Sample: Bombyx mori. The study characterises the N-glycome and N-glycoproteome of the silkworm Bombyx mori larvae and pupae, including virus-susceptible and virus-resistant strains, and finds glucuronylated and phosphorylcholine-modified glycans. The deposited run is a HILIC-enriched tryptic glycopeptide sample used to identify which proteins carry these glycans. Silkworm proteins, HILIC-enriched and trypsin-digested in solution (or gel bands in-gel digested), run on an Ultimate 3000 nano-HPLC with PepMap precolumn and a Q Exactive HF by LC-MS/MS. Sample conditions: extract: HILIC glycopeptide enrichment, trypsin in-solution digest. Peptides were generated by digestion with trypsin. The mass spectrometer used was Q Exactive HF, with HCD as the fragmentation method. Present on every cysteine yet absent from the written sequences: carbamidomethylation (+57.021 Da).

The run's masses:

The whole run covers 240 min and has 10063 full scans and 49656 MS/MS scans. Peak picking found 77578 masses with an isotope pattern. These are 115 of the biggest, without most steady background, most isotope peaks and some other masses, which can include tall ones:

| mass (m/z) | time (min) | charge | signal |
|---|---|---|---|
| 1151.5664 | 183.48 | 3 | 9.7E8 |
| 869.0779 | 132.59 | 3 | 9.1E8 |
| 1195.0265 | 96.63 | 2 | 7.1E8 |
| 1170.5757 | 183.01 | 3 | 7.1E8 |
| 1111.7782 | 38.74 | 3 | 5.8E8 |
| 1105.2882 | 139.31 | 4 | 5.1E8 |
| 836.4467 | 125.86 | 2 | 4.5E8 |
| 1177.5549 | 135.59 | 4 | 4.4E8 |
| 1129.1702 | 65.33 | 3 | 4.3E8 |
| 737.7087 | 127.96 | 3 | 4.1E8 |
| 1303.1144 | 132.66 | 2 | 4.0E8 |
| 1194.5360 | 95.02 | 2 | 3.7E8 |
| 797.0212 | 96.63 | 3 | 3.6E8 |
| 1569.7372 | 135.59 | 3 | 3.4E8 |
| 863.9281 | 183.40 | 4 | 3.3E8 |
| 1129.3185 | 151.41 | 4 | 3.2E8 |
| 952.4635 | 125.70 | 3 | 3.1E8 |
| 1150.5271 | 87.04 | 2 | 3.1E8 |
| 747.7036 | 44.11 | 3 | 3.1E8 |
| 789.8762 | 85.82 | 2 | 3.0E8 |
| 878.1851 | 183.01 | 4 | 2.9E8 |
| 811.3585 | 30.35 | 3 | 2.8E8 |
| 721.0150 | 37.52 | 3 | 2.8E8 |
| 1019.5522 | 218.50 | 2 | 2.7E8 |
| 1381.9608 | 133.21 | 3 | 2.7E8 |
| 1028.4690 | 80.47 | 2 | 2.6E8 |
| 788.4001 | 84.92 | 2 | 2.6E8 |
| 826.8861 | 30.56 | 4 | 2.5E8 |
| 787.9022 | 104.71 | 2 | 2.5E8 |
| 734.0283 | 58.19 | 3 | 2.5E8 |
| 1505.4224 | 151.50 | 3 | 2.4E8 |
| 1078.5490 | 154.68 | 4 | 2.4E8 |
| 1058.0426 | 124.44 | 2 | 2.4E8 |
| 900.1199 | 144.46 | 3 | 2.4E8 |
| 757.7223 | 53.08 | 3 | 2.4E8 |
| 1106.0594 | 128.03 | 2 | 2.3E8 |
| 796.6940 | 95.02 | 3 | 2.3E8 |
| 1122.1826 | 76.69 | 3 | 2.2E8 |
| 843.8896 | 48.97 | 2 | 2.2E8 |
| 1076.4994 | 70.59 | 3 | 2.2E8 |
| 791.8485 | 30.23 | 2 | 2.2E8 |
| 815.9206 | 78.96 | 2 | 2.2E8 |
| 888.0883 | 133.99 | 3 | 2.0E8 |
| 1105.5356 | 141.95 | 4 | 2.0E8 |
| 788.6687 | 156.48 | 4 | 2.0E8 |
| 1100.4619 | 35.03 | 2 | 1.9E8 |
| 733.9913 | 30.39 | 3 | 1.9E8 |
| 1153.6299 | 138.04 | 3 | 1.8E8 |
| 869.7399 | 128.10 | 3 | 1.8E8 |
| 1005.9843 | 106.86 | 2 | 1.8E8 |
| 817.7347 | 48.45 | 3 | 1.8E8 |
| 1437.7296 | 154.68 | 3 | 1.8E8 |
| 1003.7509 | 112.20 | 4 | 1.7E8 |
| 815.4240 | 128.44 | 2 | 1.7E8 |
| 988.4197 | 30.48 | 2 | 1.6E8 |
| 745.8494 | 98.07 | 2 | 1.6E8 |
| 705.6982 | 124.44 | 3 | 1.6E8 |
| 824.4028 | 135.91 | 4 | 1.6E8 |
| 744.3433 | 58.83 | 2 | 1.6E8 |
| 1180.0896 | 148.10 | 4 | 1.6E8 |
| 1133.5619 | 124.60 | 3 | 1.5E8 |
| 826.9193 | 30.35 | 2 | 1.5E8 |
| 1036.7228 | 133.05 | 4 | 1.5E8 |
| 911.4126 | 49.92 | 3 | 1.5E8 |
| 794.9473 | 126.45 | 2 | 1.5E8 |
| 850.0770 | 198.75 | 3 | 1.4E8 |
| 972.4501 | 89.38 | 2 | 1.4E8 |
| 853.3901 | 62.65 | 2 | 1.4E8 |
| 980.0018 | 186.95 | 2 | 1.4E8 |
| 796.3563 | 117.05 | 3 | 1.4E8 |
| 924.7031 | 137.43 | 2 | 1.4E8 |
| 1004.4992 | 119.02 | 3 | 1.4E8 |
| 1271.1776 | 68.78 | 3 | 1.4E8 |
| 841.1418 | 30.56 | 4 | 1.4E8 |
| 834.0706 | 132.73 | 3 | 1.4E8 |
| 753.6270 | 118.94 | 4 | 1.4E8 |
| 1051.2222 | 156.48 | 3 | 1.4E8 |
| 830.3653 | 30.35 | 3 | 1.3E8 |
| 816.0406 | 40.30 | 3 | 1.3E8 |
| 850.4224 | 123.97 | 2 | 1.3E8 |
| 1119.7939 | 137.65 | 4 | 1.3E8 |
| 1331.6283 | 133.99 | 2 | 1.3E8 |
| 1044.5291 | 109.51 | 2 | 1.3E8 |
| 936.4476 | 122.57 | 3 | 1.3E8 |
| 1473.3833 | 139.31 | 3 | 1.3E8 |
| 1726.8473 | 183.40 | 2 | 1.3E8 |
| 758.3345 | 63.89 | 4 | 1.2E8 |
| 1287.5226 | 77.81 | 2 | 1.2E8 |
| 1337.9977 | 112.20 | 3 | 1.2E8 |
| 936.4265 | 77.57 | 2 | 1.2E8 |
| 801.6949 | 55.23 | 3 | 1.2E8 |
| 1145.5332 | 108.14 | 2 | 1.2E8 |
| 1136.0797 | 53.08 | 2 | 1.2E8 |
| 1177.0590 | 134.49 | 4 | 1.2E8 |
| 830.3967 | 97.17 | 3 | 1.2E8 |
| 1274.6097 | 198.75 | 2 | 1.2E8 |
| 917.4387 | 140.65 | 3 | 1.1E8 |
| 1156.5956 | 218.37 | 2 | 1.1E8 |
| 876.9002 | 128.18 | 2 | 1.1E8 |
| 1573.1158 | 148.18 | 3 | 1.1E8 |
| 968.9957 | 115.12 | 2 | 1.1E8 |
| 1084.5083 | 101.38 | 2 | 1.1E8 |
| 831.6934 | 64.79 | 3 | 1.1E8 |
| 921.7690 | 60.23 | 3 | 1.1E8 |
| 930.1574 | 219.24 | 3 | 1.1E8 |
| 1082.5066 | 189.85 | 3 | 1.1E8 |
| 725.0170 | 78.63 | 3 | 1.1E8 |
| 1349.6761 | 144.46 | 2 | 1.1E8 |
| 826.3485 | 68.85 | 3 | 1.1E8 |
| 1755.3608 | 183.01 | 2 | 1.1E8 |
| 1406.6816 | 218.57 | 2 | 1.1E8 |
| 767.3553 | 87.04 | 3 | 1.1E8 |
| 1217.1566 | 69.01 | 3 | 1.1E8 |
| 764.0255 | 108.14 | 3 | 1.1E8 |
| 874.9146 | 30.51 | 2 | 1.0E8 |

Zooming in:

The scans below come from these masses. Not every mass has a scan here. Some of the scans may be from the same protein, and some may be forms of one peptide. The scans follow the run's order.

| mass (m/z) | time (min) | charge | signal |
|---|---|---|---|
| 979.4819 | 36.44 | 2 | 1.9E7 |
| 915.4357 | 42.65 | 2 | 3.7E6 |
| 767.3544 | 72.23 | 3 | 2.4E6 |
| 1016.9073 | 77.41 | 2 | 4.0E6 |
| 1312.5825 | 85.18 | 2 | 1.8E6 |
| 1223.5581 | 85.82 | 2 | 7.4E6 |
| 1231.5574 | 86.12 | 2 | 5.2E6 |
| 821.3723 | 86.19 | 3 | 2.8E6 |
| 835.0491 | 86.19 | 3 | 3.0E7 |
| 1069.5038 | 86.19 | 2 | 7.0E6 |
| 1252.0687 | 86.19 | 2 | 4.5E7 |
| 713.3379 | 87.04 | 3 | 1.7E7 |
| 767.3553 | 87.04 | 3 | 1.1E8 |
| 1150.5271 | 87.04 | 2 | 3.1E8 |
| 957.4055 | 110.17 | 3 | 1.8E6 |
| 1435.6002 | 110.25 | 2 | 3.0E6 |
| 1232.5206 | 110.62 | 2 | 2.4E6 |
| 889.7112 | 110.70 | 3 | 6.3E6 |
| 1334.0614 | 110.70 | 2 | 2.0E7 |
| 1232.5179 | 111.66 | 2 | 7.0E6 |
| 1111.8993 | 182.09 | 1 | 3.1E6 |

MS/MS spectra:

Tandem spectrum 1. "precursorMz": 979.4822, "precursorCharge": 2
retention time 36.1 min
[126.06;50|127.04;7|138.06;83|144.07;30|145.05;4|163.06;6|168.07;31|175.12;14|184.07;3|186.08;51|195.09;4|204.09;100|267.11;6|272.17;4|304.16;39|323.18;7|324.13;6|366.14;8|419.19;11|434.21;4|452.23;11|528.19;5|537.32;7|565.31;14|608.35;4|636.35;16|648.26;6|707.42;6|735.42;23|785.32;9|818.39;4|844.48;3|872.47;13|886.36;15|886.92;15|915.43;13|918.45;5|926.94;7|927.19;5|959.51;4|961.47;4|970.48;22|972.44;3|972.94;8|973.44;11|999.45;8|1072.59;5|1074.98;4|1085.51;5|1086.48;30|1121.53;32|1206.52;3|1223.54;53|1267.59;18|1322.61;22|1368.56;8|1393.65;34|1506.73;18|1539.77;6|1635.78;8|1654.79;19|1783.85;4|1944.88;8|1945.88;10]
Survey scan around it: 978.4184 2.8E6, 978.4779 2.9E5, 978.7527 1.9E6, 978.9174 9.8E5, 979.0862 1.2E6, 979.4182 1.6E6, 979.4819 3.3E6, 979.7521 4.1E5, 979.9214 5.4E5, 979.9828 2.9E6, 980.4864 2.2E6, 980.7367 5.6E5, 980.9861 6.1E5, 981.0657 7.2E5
Interpretation: KGHEIAVHSITHNDDER (0.99)
Annotated peaks: 175.12 (y1); 195.09 (internal GH); 267.11 (internal HE); 304.16 (y2); 323.18 (b3); 324.13 (internal GHE); 419.19 (y3); 434.21 (b4-H2O); 452.23 (b4); 537.32 (a5); 565.31 (b5); 608.35 (a6); 636.35 (b6); 648.26 (y5); 707.42 (a7); 735.42 (b7); 785.32 (y6); 818.39 (y14++); 844.48 (a8); 872.47 (b8); 886.36 (y7); 886.92 (y15++); 915.43 (y16++); 959.51 (b9); 970.48 (precursor-H2O++); 999.45 (y8); 1072.59 (b10); 1086.48 (y9); 1206.52 (y10-NH3); 1223.54 (y10); 1322.61 (y11); 1393.65 (y12); 1506.73 (y13); 1539.77 (b14); 1635.78 (y14); 1654.79 (b15); 1783.85 (b16)

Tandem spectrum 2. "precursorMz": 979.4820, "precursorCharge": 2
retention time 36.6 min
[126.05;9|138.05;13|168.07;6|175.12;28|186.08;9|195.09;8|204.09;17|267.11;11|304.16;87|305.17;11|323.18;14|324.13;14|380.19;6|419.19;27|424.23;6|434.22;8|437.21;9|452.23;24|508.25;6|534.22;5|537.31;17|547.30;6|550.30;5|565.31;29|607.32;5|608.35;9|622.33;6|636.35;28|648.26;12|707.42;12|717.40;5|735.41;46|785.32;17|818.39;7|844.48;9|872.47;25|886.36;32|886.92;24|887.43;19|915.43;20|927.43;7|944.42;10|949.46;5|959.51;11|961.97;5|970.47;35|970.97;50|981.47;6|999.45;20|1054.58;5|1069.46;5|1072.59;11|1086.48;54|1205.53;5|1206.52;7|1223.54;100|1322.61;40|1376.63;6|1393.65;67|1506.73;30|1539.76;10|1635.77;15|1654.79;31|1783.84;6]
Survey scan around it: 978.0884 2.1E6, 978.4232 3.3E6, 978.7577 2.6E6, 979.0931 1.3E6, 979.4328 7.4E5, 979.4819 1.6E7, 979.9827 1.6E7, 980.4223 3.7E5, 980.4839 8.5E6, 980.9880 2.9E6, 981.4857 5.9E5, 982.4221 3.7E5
The same precursor as scan 1. Shared peaks include scan 1's y10, y11, y12, y13, y14, y14++, y15++ and y16++.
Interpretation: KGHEIAVHSITHNDDER (0.99)
Annotated peaks: 175.12 (y1); 195.09 (internal GH); 267.11 (internal HE); 304.16 (y2); 305.17 (b3-H2O); 323.18 (b3); 324.13 (internal GHE); 380.19 (internal HEI); 419.19 (y3); 424.23 (a4); 434.22 (b4-H2O); 437.21 (internal GHEI); 452.23 (b4); 534.22 (y4); 537.31 (a5); 547.30 (b5-H2O); 565.31 (b5); 608.35 (a6); 636.35 (b6); 648.26 (y5); 707.42 (a7); 717.40 (b7-H2O); 735.41 (b7); 785.32 (y6); 818.39 (y14++); 844.48 (a8); 872.47 (b8); 886.36 (y7); 886.92 (y15++); 915.43 (y16++); 959.51 (b9); 970.47 (precursor-H2O++); 970.97 (precursor-NH3++); 999.45 (y8); 1054.58 (b10-H2O); 1069.46 (y9-NH3); 1072.59 (b10); 1086.48 (y9); 1205.53 (y10-H2O); 1206.52 (y10-NH3); 1223.54 (y10); 1322.61 (y11); 1376.63 (y12-NH3); 1393.65 (y12); 1506.73 (y13); 1539.76 (b14); 1635.77 (y14); 1654.79 (b15); 1783.84 (b16)

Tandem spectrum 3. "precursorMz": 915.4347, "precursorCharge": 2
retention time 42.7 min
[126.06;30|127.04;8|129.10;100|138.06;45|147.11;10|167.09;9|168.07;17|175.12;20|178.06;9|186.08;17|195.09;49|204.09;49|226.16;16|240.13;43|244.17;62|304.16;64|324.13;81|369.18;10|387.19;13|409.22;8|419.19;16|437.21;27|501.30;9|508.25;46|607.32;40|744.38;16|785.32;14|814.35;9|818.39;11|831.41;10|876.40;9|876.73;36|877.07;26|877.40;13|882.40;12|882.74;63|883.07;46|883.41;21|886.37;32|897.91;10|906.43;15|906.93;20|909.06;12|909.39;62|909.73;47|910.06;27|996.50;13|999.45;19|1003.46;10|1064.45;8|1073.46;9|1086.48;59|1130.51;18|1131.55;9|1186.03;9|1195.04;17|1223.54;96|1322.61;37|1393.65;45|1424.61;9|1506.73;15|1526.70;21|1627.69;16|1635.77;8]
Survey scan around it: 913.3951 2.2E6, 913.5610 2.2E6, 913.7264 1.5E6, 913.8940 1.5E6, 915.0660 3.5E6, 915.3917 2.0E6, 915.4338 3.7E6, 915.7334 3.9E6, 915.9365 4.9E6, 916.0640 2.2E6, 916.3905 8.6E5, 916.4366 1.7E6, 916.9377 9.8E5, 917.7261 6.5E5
Against scan 2, the neutral mass is about 128.09 Da lighter. Recurring here: that scan's y8, y9, y10, y11, y12, y13, y14 and y14++. Shifted by that mass: scan 2's b3 to 195.09 (b2 here), b4 to 324.13 (b3 here), b5 to 437.21 (b4 here), b6 to 508.25 (b5 here), b7 to 607.32 (b6 here).
Interpretation: GHEIAVHSITHNDDER (0.99)
Annotated peaks: 167.09 (a2); 175.12 (y1); 195.09 (b2); 304.16 (y2); 324.13 (b3); 409.22 (a4); 419.19 (y3); 437.21 (b4); 508.25 (b5); 607.32 (b6); 744.38 (b7); 785.32 (y6); 818.39 (y14++); 831.41 (b8); 886.37 (y7); 906.43 (precursor-H2O++); 906.93 (precursor-NH3++); 999.45 (y8); 1086.48 (y9); 1223.54 (y10); 1322.61 (y11); 1393.65 (y12); 1506.73 (y13); 1526.70 (b14); 1635.77 (y14)

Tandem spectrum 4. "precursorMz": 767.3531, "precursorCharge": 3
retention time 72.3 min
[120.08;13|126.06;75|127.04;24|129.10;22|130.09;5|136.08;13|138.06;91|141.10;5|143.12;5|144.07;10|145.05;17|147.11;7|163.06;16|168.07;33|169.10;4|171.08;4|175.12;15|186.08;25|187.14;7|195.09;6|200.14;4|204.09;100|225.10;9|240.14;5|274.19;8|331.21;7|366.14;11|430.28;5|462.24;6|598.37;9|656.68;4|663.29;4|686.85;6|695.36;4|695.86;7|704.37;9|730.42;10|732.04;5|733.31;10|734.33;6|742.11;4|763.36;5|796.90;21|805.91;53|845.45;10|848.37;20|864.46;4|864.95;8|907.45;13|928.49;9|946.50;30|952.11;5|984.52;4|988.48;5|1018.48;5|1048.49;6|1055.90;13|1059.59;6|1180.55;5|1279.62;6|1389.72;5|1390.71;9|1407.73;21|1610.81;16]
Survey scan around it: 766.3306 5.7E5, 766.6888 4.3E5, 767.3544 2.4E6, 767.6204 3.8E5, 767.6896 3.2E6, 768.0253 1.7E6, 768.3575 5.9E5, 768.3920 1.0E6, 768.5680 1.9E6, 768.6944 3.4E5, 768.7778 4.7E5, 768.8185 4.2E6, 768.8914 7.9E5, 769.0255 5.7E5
Interpretation: FSN[Glycan:HexNAc2Hex3]ITDNSVVGVR (0.90)
Annotated peaks: 120.08 (imm F); 138.06 (HexNAc fragment); 144.07 (HexNAc fragment); 168.07 (HexNAc-2H2O); 175.12 (y1); 186.08 (HexNAc-H2O); 204.09 (HexNAc); 274.19 (y2); 331.21 (y3); 366.14 (HexHexNAc); 430.28 (y4); 462.24 (b4); 598.37 (y6-H2O); 704.37 (Y0++); 730.42 (y7); 805.91 (Y1++); 845.45 (y8); 907.45 (Y2++); 928.49 (y9-H2O); 946.50 (y9); 988.48 (Y3++); 1059.59 (y10); 1407.73 (Y0); 1610.81 (Y1)

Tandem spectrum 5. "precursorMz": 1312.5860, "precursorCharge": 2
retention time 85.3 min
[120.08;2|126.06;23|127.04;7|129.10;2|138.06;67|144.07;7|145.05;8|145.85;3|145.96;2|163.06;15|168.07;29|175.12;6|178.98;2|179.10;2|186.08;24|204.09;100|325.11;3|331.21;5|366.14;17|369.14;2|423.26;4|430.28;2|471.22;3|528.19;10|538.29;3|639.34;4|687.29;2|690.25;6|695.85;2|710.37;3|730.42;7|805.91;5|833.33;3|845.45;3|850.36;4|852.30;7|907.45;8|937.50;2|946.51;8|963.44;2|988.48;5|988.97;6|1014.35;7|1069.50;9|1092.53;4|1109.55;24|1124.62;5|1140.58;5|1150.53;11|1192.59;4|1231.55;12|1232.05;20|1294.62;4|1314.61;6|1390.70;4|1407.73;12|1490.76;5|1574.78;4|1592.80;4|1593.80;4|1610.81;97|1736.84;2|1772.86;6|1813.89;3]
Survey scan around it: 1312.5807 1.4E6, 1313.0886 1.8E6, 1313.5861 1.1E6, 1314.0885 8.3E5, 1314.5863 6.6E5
Interpretation: FSNITDNSVVGVR carrying about 1216 Da of N-glycan of unsettled composition (0.90)
Annotated peaks: 120.08 (imm F); 138.06 (HexNAc fragment); 144.07 (HexNAc fragment); 168.07 (HexNAc-2H2O); 175.12 (y1); 186.08 (HexNAc-H2O); 204.09 (HexNAc); 331.21 (y3); 366.14 (HexHexNAc); 430.28 (y4); 528.19 (Hex2HexNAc); 730.42 (y7); 805.91 (Y1++); 845.45 (y8); 907.45 (Y2++); 946.51 (y9); 988.48 (Y3++); 988.97 (Y3++ M+1); 1069.50 (Y4++); 1150.53 (Y5++); 1407.73 (Y0); 1610.81 (Y1); 1813.89 (Y2)

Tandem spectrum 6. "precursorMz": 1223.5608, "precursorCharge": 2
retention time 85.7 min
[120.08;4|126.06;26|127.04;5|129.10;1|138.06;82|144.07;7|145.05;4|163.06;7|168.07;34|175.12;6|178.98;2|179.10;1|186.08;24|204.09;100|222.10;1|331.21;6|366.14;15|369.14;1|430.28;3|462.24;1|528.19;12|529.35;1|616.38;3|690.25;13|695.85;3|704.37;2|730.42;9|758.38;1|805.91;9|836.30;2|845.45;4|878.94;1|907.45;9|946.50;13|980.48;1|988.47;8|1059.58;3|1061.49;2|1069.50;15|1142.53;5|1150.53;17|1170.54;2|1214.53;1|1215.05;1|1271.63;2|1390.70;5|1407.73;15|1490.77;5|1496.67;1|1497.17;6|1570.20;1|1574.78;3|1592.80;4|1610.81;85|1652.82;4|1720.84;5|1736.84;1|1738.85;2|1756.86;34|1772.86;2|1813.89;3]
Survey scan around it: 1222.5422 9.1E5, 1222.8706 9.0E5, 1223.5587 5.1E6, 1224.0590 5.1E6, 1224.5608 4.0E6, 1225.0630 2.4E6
Interpretation: FSN[Glycan:HexNAc2Hex3Fuc1]ITDNSVVGVR (0.90)
Annotated peaks: 120.08 (imm F); 138.06 (HexNAc fragment); 144.07 (HexNAc fragment); 168.07 (HexNAc-2H2O); 175.12 (y1); 186.08 (HexNAc-H2O); 204.09 (HexNAc); 331.21 (y3); 366.14 (HexHexNAc); 430.28 (y4); 462.24 (b4); 528.19 (Hex2HexNAc); 529.35 (y5); 616.38 (y6); 704.37 (Y0++); 730.42 (y7); 805.91 (Y1++); 845.45 (y8); 878.94 (Y1+Fuc++); 907.45 (Y2++); 946.50 (y9); 980.48 (Y2+Fuc++); 988.47 (Y3++); 1059.58 (y10); 1069.50 (Y4++); 1150.53 (Y5++); 1407.73 (Y0); 1610.81 (Y1); 1756.86 (Y1+Fuc); 1813.89 (Y2)

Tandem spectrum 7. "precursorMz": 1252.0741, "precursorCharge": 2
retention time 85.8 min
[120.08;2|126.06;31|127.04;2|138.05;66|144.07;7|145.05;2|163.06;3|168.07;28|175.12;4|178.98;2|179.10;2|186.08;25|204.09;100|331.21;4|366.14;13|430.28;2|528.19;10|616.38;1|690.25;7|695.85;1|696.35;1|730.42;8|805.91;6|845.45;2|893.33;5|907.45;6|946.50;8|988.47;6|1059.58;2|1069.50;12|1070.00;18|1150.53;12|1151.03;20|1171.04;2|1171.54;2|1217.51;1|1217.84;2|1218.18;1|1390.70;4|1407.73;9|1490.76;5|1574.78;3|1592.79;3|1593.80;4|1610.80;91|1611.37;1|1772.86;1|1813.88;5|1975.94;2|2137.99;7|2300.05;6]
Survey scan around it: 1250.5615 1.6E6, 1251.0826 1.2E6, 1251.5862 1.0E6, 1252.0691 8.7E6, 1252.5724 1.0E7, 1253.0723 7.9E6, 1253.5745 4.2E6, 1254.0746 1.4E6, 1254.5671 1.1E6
Interpretation: FSNITDNSVVGVR carrying about 1095 Da of N-glycan of unsettled composition (0.90)
Annotated peaks: 120.08 (imm F); 138.05 (HexNAc fragment); 144.07 (HexNAc fragment); 168.07 (HexNAc-2H2O); 175.12 (y1); 186.08 (HexNAc-H2O); 204.09 (HexNAc); 331.21 (y3); 366.14 (HexHexNAc); 430.28 (y4); 528.19 (Hex2HexNAc); 616.38 (y6); 730.42 (y7); 805.91 (Y1++); 845.45 (y8); 907.45 (Y2++); 946.50 (y9); 988.47 (Y3++); 1059.58 (y10); 1069.50 (Y4++); 1070.00 (Y4++ M+1); 1150.53 (Y5++); 1151.03 (Y5++ M+1); 1407.73 (Y0); 1610.80 (Y1); 1813.88 (Y2); 1975.94 (Y3); 2137.99 (Y4); 2300.05 (Y5)

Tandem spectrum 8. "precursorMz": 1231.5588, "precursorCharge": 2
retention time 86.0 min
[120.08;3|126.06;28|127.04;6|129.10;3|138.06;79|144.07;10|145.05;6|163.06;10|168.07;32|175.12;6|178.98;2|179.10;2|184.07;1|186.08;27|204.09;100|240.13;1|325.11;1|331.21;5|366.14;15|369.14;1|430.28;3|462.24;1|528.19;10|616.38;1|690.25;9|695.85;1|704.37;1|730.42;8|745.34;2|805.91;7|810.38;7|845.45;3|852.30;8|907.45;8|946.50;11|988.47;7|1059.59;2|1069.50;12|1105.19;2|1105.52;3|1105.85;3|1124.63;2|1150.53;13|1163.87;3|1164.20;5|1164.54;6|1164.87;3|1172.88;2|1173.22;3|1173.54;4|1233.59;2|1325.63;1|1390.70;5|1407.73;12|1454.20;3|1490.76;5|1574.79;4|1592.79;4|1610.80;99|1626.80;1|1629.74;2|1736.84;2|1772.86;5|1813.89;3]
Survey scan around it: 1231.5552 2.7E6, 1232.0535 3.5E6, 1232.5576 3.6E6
Interpretation: FSNITDNSVVGVR carrying about 1054 Da of N-glycan of unsettled composition (0.90)
Annotated peaks: 120.08 (imm F); 138.06 (HexNAc fragment); 144.07 (HexNAc fragment); 168.07 (HexNAc-2H2O); 175.12 (y1); 186.08 (HexNAc-H2O); 204.09 (HexNAc); 331.21 (y3); 366.14 (HexHexNAc); 430.28 (y4); 462.24 (b4); 528.19 (Hex2HexNAc); 616.38 (y6); 704.37 (Y0++); 730.42 (y7); 805.91 (Y1++); 845.45 (y8); 907.45 (Y2++); 946.50 (y9); 988.47 (Y3++); 1059.59 (y10); 1069.50 (Y4++); 1150.53 (Y5++); 1407.73 (Y0); 1610.80 (Y1); 1813.89 (Y2)

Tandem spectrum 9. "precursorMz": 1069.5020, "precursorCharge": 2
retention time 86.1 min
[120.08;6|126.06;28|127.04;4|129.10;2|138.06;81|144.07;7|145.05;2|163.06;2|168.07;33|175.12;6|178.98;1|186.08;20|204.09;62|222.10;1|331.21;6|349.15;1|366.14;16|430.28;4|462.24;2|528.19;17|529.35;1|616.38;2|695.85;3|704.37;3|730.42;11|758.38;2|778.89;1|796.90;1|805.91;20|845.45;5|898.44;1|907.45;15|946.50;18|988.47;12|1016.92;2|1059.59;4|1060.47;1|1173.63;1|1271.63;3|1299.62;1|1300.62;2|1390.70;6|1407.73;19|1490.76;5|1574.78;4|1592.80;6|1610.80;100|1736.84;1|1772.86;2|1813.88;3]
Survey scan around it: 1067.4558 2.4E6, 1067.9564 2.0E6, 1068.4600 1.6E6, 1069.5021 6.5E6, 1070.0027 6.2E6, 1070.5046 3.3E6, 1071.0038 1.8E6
Interpretation: FSN[Glycan:HexNAc2Hex2]ITDNSVVGVR (0.90)
Annotated peaks: 120.08 (imm F); 138.06 (HexNAc fragment); 144.07 (HexNAc fragment); 168.07 (HexNAc-2H2O); 175.12 (y1); 186.08 (HexNAc-H2O); 204.09 (HexNAc); 331.21 (y3); 349.15 (b3); 366.14 (HexHexNAc); 430.28 (y4); 462.24 (b4); 528.19 (Hex2HexNAc); 529.35 (y5); 616.38 (y6); 704.37 (Y0++); 730.42 (y7); 805.91 (Y1++); 845.45 (y8); 907.45 (Y2++); 946.50 (y9); 988.47 (Y3++); 1059.59 (y10); 1173.63 (y11); 1407.73 (Y0); 1610.80 (Y1); 1813.88 (Y2)

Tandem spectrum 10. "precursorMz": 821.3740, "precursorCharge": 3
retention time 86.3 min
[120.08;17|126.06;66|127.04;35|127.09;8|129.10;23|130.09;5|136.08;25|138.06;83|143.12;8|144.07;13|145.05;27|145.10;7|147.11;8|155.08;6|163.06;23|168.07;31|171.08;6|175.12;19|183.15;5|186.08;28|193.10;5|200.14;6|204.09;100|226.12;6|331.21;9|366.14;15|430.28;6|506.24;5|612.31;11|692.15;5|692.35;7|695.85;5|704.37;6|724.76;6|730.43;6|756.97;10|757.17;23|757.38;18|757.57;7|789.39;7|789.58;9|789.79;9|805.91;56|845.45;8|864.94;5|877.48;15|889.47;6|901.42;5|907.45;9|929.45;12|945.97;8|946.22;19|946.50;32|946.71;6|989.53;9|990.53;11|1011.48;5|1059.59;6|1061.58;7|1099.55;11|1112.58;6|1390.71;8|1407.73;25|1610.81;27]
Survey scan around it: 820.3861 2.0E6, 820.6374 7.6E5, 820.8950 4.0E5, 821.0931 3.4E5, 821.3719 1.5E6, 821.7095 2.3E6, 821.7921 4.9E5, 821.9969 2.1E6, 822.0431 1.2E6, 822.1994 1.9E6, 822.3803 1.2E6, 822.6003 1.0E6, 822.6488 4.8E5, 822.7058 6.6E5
Interpretation: FSN[Glycan:HexNAc2Hex4]ITDNSVVGVR (0.90)
Annotated peaks: 120.08 (imm F); 138.06 (HexNAc fragment); 144.07 (HexNAc fragment); 168.07 (HexNAc-2H2O); 175.12 (y1); 186.08 (HexNAc-H2O); 204.09 (HexNAc); 331.21 (y3); 366.14 (HexHexNAc); 430.28 (y4); 704.37 (Y0++); 730.43 (y7); 805.91 (Y1++); 845.45 (y8); 907.45 (Y2++); 946.50 (y9); 1059.59 (y10); 1407.73 (Y0); 1610.81 (Y1)

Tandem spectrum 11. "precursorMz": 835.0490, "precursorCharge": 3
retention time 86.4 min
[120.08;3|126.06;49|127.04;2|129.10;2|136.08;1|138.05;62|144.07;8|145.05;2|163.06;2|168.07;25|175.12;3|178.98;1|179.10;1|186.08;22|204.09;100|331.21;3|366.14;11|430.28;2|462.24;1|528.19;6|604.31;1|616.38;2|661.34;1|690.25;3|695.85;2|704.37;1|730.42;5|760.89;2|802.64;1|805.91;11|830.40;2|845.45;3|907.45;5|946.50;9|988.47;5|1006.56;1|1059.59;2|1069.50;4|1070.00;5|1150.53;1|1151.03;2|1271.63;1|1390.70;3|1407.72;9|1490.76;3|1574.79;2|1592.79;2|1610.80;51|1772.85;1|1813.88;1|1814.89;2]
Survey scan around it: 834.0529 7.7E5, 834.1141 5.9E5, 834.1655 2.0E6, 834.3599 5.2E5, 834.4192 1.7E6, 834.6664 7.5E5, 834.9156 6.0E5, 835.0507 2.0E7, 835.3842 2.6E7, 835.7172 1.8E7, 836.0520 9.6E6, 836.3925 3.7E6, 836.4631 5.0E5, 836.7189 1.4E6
Interpretation: FSN[Glycan:HexNAc3Hex3]ITDNSVVGVR (0.90)
Annotated peaks: 120.08 (imm F); 138.05 (HexNAc fragment); 144.07 (HexNAc fragment); 168.07 (HexNAc-2H2O); 175.12 (y1); 186.08 (HexNAc-H2O); 204.09 (HexNAc); 331.21 (y3); 366.14 (HexHexNAc); 430.28 (y4); 462.24 (b4); 528.19 (Hex2HexNAc); 616.38 (y6); 704.37 (Y0++); 730.42 (y7); 805.91 (Y1++); 845.45 (y8); 907.45 (Y2++); 946.50 (y9); 988.47 (Y3++); 1059.59 (y10); 1069.50 (Y4++); 1070.00 (Y4++ M+1); 1150.53 (Y5++); 1151.03 (Y5++ M+1); 1407.72 (Y0); 1610.80 (Y1); 1813.88 (Y2); 1814.89 (Y2 M+1)

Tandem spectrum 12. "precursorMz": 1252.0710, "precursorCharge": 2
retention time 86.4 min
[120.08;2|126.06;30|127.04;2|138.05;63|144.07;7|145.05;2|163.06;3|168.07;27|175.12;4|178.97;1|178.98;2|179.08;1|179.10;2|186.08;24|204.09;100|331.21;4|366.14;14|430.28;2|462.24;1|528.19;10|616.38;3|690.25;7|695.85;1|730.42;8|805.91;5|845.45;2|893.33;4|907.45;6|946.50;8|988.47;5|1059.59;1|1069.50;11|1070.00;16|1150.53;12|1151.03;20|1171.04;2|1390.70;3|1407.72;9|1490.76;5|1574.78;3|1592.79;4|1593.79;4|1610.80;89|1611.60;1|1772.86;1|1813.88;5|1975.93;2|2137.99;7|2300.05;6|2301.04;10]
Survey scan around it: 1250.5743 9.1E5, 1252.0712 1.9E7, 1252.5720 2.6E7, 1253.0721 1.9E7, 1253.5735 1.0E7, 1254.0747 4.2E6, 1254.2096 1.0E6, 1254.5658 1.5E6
Interpretation: FSN[Glycan:HexNAc3Hex3]ITDNSVVGVR (0.90)
Annotated peaks: 120.08 (imm F); 138.05 (HexNAc fragment); 144.07 (HexNAc fragment); 168.07 (HexNAc-2H2O); 175.12 (y1); 186.08 (HexNAc-H2O); 204.09 (HexNAc); 331.21 (y3); 366.14 (HexHexNAc); 430.28 (y4); 462.24 (b4); 528.19 (Hex2HexNAc); 616.38 (y6); 730.42 (y7); 805.91 (Y1++); 845.45 (y8); 907.45 (Y2++); 946.50 (y9); 988.47 (Y3++); 1059.59 (y10); 1069.50 (Y4++); 1070.00 (Y4++ M+1); 1150.53 (Y5++); 1151.03 (Y5++ M+1); 1407.72 (Y0); 1610.80 (Y1); 1813.88 (Y2); 1975.93 (Y3); 2137.99 (Y4); 2300.05 (Y5); 2301.04 (Y5 M+1)

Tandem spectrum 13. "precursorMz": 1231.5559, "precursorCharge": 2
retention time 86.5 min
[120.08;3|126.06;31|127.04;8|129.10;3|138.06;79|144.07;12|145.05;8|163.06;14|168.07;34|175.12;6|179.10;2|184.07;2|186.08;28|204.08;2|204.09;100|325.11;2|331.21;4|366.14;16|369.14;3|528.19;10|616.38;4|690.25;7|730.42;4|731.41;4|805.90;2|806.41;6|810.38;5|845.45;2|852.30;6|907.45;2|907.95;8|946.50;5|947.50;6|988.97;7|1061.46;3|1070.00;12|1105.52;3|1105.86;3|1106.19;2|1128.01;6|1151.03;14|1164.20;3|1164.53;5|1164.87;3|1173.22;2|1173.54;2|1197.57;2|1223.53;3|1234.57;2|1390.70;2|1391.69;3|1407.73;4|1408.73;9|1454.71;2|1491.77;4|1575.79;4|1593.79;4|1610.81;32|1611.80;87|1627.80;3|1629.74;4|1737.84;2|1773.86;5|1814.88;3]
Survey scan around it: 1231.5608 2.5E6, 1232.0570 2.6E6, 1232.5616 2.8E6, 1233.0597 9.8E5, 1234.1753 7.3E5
Interpretation: FSN[Glycan:HexNAc2Hex4]ITDNSVVGVR (0.90)
Annotated peaks: 120.08 (imm F); 138.06 (HexNAc fragment); 144.07 (HexNAc fragment); 168.07 (HexNAc-2H2O); 175.12 (y1); 186.08 (HexNAc-H2O); 204.09 (HexNAc); 331.21 (y3); 366.14 (HexHexNAc); 528.19 (Hex2HexNAc); 616.38 (y6); 730.42 (y7); 805.90 (Y1++); 845.45 (y8); 907.45 (Y2++); 946.50 (y9); 947.50 (y9 M+1); 1407.73 (Y0); 1610.81 (Y1)

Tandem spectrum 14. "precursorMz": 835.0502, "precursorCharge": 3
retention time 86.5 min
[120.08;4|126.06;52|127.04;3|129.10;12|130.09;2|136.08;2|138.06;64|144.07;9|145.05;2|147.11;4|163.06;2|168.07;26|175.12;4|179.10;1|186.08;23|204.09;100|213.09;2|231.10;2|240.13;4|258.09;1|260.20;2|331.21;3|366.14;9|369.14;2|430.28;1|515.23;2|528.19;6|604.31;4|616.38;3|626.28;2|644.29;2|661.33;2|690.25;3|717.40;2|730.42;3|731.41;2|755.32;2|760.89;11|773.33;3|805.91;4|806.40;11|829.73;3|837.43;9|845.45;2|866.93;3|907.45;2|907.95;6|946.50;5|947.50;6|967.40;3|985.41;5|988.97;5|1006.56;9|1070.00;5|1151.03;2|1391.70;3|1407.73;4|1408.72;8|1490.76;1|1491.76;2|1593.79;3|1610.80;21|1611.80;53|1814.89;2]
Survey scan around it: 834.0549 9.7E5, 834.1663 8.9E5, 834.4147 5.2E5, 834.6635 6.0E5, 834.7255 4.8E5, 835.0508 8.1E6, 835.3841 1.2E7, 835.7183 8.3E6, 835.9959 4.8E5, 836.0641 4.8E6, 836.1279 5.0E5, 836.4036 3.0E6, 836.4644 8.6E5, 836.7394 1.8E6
Interpretation: FSN[Glycan:HexNAc3Hex3]ITDNSVVGVR (0.90)
Annotated peaks: 120.08 (imm F); 138.06 (HexNAc fragment); 144.07 (HexNAc fragment); 168.07 (HexNAc-2H2O); 175.12 (y1); 186.08 (HexNAc-H2O); 204.09 (HexNAc); 331.21 (y3); 366.14 (HexHexNAc); 430.28 (y4); 528.19 (Hex2HexNAc); 616.38 (y6); 730.42 (y7); 805.91 (Y1++); 845.45 (y8); 907.45 (Y2++); 946.50 (y9); 947.50 (y9 M+1); 1407.73 (Y0); 1610.80 (Y1)

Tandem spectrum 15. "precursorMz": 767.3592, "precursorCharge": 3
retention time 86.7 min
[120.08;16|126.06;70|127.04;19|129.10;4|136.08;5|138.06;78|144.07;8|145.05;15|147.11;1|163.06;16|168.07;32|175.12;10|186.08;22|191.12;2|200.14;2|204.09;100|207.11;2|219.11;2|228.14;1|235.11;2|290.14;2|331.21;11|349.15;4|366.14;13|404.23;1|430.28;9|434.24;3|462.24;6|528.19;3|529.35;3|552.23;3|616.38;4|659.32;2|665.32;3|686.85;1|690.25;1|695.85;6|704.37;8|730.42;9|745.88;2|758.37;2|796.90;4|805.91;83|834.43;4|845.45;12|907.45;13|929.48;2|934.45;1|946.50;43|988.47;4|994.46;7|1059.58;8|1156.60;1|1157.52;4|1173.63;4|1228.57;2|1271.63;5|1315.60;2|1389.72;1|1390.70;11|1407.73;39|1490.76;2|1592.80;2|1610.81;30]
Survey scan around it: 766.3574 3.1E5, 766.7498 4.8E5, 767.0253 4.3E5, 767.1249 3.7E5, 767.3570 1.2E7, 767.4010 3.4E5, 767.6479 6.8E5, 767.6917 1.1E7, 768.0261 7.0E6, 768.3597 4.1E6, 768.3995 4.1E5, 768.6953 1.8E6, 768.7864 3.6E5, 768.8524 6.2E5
Interpretation: FSNITDNSVVGVR, glycosylated (about 892 Da of glycan, composition uncertain) (0.90)
Annotated peaks: 120.08 (imm F); 138.06 (HexNAc fragment); 144.07 (HexNAc fragment); 168.07 (HexNAc-2H2O); 175.12 (y1); 186.08 (HexNAc-H2O); 200.14 (internal NI-CO); 204.09 (HexNAc); 207.11 (a2); 228.14 (internal NI); 235.11 (b2); 331.21 (y3); 349.15 (b3); 366.14 (HexHexNAc); 430.28 (y4); 434.24 (a4); 462.24 (b4); 528.19 (Hex2HexNAc); 529.35 (y5); 616.38 (y6); 659.32 (Y3+++); 704.37 (Y0++); 730.42 (y7); 805.91 (Y1++); 845.45 (y8); 907.45 (Y2++); 946.50 (y9); 988.47 (Y3++); 1059.58 (y10); 1156.60 (y11-NH3); 1173.63 (y11); 1407.73 (Y0); 1610.81 (Y1)

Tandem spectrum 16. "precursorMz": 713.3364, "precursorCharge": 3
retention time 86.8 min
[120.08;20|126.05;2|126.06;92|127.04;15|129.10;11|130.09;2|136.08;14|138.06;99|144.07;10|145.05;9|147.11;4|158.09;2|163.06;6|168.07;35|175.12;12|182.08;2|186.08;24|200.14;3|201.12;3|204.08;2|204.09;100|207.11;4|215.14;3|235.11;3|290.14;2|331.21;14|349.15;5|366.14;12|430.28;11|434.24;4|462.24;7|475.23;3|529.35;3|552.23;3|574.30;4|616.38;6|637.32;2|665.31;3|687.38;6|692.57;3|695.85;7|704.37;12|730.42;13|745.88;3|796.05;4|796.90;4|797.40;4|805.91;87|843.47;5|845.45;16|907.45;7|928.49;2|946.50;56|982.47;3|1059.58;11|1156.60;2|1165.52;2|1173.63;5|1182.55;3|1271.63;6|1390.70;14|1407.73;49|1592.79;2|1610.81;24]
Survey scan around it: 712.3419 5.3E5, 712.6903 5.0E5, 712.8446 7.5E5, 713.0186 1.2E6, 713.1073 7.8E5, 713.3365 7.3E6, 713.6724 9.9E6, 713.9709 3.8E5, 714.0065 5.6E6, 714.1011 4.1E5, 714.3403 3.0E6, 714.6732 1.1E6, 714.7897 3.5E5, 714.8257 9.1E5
Interpretation: FSN[Glycan:HexNAc2Hex2]ITDNSVVGVR (0.90)
Annotated peaks: 120.08 (imm F); 138.06 (HexNAc fragment); 144.07 (HexNAc fragment); 158.09 (y1-NH3); 168.07 (HexNAc-2H2O); 175.12 (y1); 186.08 (HexNAc-H2O); 204.09 (HexNAc); 207.11 (a2); 215.14 (internal IT); 235.11 (b2); 331.21 (y3); 349.15 (b3); 366.14 (HexHexNAc); 430.28 (y4); 434.24 (a4); 462.24 (b4); 529.35 (y5); 616.38 (y6); 704.37 (Y0++); 730.42 (y7); 805.91 (Y1++); 845.45 (y8); 907.45 (Y2++); 928.49 (y9-H2O); 946.50 (y9); 1059.58 (y10); 1156.60 (y11-NH3); 1173.63 (y11); 1407.73 (Y0); 1610.81 (Y1)

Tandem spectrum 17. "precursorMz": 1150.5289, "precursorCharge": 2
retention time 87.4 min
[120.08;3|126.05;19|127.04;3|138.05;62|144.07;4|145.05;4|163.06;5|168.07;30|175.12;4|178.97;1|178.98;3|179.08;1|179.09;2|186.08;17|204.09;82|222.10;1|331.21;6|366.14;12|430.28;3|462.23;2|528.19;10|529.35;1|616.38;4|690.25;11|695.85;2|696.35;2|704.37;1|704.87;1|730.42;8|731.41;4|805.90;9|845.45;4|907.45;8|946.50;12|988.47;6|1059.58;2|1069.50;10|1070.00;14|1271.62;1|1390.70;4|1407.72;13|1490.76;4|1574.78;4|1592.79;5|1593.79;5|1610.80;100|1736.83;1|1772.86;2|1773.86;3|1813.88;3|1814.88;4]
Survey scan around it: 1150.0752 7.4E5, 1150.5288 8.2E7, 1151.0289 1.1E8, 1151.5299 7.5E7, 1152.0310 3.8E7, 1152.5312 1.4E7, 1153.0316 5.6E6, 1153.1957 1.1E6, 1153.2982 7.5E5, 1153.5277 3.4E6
Interpretation: FSN[Glycan:HexNAc2Hex3]ITDNSVVGVR (0.90)
Annotated peaks: 120.08 (imm F); 138.05 (HexNAc fragment); 144.07 (HexNAc fragment); 168.07 (HexNAc-2H2O); 175.12 (y1); 186.08 (HexNAc-H2O); 204.09 (HexNAc); 331.21 (y3); 366.14 (HexHexNAc); 430.28 (y4); 462.23 (b4); 528.19 (Hex2HexNAc); 529.35 (y5); 616.38 (y6); 704.37 (Y0++); 704.87 (Y0++ M+1); 730.42 (y7); 805.90 (Y1++); 845.45 (y8); 907.45 (Y2++); 946.50 (y9); 988.47 (Y3++); 1059.58 (y10); 1069.50 (Y4++); 1070.00 (Y4++ M+1); 1407.72 (Y0); 1610.80 (Y1); 1813.88 (Y2); 1814.88 (Y2 M+1)

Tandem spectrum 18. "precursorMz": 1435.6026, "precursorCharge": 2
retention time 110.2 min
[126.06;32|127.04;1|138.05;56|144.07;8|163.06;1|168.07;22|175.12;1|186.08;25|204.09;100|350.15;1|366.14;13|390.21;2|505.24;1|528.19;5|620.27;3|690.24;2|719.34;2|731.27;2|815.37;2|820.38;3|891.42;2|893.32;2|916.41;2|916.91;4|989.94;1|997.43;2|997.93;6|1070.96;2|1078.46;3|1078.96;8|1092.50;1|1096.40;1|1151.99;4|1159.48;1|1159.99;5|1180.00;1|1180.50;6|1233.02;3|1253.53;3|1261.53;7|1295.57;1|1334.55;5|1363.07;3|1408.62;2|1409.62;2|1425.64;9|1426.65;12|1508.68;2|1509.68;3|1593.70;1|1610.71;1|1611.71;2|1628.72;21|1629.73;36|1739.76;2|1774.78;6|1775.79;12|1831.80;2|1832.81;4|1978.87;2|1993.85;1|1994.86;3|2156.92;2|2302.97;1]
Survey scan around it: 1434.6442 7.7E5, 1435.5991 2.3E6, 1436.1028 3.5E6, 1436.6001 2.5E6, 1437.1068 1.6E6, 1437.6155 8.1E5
Interpretation: FWSNATVDDWGK plus an N-glycan near 1445 Da; its composition is open (0.90)
Annotated peaks: 138.05 (HexNAc fragment); 144.07 (HexNAc fragment); 168.07 (HexNAc-2H2O); 186.08 (HexNAc-H2O); 204.09 (HexNAc); 366.14 (HexHexNAc); 390.21 (y3); 505.24 (y4); 528.19 (Hex2HexNAc); 620.27 (y5); 719.34 (y6); 820.38 (y7); 891.42 (y8); 916.41 (Y2++); 916.91 (Y2++ M+1); 997.43 (Y3++); 1078.46 (Y4++); 1092.50 (y10); 1159.48 (Y5++); 1261.53 (b11-H2O); 1425.64 (Y0); 1426.65 (Y0 M+1); 1628.72 (Y1); 1629.73 (Y1 M+1); 1774.78 (Y1+Fuc); 1775.79 (Y1+Fuc M+1); 1831.80 (Y2); 1832.81 (Y2 M+1); 1993.85 (Y3); 1994.86 (Y3 M+1)

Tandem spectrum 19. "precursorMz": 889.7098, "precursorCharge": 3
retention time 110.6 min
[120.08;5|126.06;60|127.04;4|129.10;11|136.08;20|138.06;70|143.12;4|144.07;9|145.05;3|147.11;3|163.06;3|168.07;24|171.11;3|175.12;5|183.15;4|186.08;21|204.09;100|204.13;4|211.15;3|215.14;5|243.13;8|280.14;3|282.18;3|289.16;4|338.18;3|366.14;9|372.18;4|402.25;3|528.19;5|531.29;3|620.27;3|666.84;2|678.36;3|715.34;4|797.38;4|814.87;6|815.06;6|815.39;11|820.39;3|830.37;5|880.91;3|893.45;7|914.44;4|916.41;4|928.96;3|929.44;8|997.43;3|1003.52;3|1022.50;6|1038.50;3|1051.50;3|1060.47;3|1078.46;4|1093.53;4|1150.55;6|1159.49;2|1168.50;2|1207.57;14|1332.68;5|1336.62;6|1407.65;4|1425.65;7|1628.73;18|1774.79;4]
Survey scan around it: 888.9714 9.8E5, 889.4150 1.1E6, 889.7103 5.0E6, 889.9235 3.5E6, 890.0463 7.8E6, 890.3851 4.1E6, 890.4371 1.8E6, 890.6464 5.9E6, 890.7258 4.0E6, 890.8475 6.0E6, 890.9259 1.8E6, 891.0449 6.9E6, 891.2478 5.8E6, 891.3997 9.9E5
Interpretation: FWSN[Glycan:HexNAc3Hex3Fuc1]ATVDDWGK (0.90)
Annotated peaks: 120.08 (imm F); 129.10 (y1-H2O); 138.06 (HexNAc fragment); 144.07 (HexNAc fragment); 147.11 (y1); 168.07 (HexNAc-2H2O); 186.08 (HexNAc-H2O); 204.09 (HexNAc); 204.13 (y2); 366.14 (HexHexNAc); 528.19 (Hex2HexNAc); 620.27 (y5); 814.87 (Y1++); 820.39 (y7); 916.41 (Y2++); 997.43 (Y3++); 1078.46 (Y4++); 1159.49 (Y5++); 1425.65 (Y0); 1628.73 (Y1); 1774.79 (Y1+Fuc)

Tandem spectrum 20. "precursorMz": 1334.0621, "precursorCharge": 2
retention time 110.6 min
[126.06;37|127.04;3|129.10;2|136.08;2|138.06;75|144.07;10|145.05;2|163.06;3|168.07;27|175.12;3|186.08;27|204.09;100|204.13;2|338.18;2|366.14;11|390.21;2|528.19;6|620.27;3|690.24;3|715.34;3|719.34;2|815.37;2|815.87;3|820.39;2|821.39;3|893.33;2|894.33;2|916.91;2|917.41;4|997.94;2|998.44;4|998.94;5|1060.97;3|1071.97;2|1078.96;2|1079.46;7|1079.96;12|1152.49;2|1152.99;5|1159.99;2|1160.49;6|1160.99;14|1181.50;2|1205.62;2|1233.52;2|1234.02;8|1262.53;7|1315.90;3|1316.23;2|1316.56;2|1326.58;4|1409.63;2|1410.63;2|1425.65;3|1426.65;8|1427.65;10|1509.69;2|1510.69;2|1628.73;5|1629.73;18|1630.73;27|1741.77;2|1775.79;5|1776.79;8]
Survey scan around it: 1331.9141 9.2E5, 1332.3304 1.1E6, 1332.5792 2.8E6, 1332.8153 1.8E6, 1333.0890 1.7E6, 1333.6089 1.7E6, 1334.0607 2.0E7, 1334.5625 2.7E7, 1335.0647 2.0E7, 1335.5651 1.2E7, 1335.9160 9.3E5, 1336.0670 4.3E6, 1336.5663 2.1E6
Interpretation: FWSNATVDDWGK plus an N-glycan near 1241 Da; its composition is open (0.90)
Annotated peaks: 129.10 (y1-H2O); 138.06 (HexNAc fragment); 144.07 (HexNAc fragment); 168.07 (HexNAc-2H2O); 186.08 (HexNAc-H2O); 204.09 (HexNAc); 204.13 (y2); 366.14 (HexHexNAc); 390.21 (y3); 528.19 (Hex2HexNAc); 620.27 (y5); 719.34 (y6); 820.39 (y7); 1425.65 (Y0); 1628.73 (Y1)

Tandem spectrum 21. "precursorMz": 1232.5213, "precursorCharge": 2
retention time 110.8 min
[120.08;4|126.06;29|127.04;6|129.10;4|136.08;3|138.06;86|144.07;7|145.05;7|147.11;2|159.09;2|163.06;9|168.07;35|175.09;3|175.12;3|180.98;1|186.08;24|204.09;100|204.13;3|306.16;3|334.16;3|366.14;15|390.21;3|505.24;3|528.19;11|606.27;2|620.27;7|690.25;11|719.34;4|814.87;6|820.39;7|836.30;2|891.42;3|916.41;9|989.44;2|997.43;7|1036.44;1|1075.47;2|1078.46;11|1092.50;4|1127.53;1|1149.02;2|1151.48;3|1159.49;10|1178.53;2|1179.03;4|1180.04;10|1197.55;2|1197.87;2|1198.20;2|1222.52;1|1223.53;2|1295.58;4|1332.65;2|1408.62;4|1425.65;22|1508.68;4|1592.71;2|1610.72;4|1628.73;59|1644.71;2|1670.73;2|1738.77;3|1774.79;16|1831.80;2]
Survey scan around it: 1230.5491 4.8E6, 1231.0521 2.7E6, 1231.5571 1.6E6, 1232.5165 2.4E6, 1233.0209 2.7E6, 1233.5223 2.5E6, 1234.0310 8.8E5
Interpretation: FWSN[Glycan:HexNAc2Hex3Fuc1]ATVDDWGK (0.90)
Annotated peaks: 120.08 (imm F); 129.10 (y1-H2O); 138.06 (HexNAc fragment); 144.07 (HexNAc fragment); 147.11 (y1); 159.09 (imm W); 168.07 (HexNAc-2H2O); 186.08 (HexNAc-H2O); 204.09 (HexNAc); 204.13 (y2); 306.16 (a2); 334.16 (b2); 366.14 (HexHexNAc); 390.21 (y3); 505.24 (y4); 528.19 (Hex2HexNAc); 606.27 (b5); 620.27 (y5); 719.34 (y6); 814.87 (Y1++); 820.39 (y7); 891.42 (y8); 916.41 (Y2++); 989.44 (Y2+Fuc++); 997.43 (Y3++); 1036.44 (b9); 1075.47 (y10-NH3); 1078.46 (Y4++); 1092.50 (y10); 1159.49 (Y5++); 1222.52 (b10); 1223.53 (b10 M+1); 1425.65 (Y0); 1628.73 (Y1); 1774.79 (Y1+Fuc); 1831.80 (Y2)

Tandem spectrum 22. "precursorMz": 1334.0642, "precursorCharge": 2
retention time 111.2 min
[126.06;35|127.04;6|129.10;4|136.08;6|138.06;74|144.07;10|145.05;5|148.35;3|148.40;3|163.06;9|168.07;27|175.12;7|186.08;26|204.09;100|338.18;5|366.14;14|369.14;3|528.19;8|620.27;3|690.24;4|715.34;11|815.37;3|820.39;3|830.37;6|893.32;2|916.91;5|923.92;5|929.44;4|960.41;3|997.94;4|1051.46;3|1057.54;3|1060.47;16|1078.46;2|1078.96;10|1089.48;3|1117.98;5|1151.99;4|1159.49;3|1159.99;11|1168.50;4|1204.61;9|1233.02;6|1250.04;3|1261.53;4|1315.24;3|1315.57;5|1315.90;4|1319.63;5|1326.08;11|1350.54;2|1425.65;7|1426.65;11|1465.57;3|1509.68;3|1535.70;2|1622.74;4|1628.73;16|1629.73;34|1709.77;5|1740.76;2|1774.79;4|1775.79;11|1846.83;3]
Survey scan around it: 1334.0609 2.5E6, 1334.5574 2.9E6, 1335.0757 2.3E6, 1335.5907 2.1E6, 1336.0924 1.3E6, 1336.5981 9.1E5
Interpretation: unassigned

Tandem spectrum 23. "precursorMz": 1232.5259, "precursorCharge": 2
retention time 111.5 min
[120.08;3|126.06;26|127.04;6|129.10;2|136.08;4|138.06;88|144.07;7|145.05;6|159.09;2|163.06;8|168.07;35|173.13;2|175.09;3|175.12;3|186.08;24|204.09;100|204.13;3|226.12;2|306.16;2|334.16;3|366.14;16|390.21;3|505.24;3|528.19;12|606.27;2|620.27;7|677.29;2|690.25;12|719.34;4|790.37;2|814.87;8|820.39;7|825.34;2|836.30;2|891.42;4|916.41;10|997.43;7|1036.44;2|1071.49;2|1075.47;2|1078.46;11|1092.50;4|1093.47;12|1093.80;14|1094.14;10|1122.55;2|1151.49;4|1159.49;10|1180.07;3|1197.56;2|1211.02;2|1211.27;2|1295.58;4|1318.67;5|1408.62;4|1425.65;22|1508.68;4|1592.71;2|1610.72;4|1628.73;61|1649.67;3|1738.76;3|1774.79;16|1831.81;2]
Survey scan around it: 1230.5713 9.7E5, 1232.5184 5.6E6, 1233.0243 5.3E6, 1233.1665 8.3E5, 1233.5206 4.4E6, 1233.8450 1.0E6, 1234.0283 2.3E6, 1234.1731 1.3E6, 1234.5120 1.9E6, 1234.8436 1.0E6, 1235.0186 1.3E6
Interpretation: FWSNATVDDWGK, glycosylated (about 1038 Da of glycan, composition uncertain) (0.90)
Annotated peaks: 120.08 (imm F); 129.10 (y1-H2O); 138.06 (HexNAc fragment); 144.07 (HexNAc fragment); 159.09 (imm W); 168.07 (HexNAc-2H2O); 186.08 (HexNAc-H2O); 204.09 (HexNAc); 204.13 (y2); 306.16 (a2); 334.16 (b2); 366.14 (HexHexNAc); 390.21 (y3); 505.24 (y4); 528.19 (Hex2HexNAc); 606.27 (b5); 620.27 (y5); 719.34 (y6); 814.87 (Y1++); 820.39 (y7); 891.42 (y8); 916.41 (Y2++); 997.43 (Y3++); 1036.44 (b9); 1075.47 (y10-NH3); 1078.46 (Y4++); 1092.50 (y10); 1159.49 (Y5++); 1425.65 (Y0); 1628.73 (Y1); 1774.79 (Y1+Fuc); 1831.81 (Y2)

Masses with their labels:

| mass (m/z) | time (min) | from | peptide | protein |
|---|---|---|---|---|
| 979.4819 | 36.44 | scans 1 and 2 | KGHEIAVHSITHNDDER | CDA1 |
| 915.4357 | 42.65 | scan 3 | GHEIAVHSITHNDDER | CDA1 |
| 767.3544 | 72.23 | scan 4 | FSN[Glycan:HexNAc2Hex3]ITDNSVVGVR | CDA1 |
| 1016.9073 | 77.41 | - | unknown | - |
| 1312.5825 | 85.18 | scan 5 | FSNITDNSVVGVR plus an N-glycan near 1216 Da; its composition is open | CDA1 |
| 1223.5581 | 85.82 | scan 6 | FSN[Glycan:HexNAc2Hex3Fuc1]ITDNSVVGVR | CDA1 |
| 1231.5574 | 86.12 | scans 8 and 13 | FSNITDNSVVGVR plus an N-glycan near 1054 Da; its composition is open | CDA1 |
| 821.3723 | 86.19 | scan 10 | FSN[Glycan:HexNAc2Hex4]ITDNSVVGVR | CDA1 |
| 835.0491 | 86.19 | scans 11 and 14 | FSN[Glycan:HexNAc3Hex3]ITDNSVVGVR | CDA1 |
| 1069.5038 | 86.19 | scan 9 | FSN[Glycan:HexNAc2Hex2]ITDNSVVGVR | CDA1 |
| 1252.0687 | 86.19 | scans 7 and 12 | FSNITDNSVVGVR plus an N-glycan near 1095 Da; its composition is open | CDA1 |
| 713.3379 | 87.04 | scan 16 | FSN[Glycan:HexNAc2Hex2]ITDNSVVGVR | CDA1 |
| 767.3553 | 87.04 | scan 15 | FSNITDNSVVGVR carrying about 892 Da of N-glycan of unsettled composition | CDA1 |
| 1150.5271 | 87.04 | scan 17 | FSN[Glycan:HexNAc2Hex3]ITDNSVVGVR | CDA1 |
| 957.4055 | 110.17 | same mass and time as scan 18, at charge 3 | FWSNATVDDWGK carrying about 1445 Da of N-glycan of unsettled composition | CDA1 |
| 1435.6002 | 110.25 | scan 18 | FWSNATVDDWGK, glycosylated (about 1445 Da of glycan, composition uncertain) | CDA1 |
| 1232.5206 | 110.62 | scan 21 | FWSN[Glycan:HexNAc2Hex3Fuc1]ATVDDWGK | CDA1 |
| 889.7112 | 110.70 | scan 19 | FWSN[Glycan:HexNAc3Hex3Fuc1]ATVDDWGK | CDA1 |
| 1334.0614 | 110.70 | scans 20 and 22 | FWSNATVDDWGK carrying about 1241 Da of N-glycan of unsettled composition | CDA1 |
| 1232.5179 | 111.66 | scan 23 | FWSNATVDDWGK carrying about 1038 Da of N-glycan of unsettled composition | CDA1 |
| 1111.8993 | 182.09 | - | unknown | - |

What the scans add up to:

- Scans 1, 2, 3, 4, 5, 6, 7, 8, 9, 10, 11, 12, 13, 14, 15, 16, 17, 18, 19, 20, 21 and 23: 4 peptides of Chitin deacetylase 1 (CDA1, H9J9M0). These scans cover residues 254-282 and 294-306 of its 539 residues.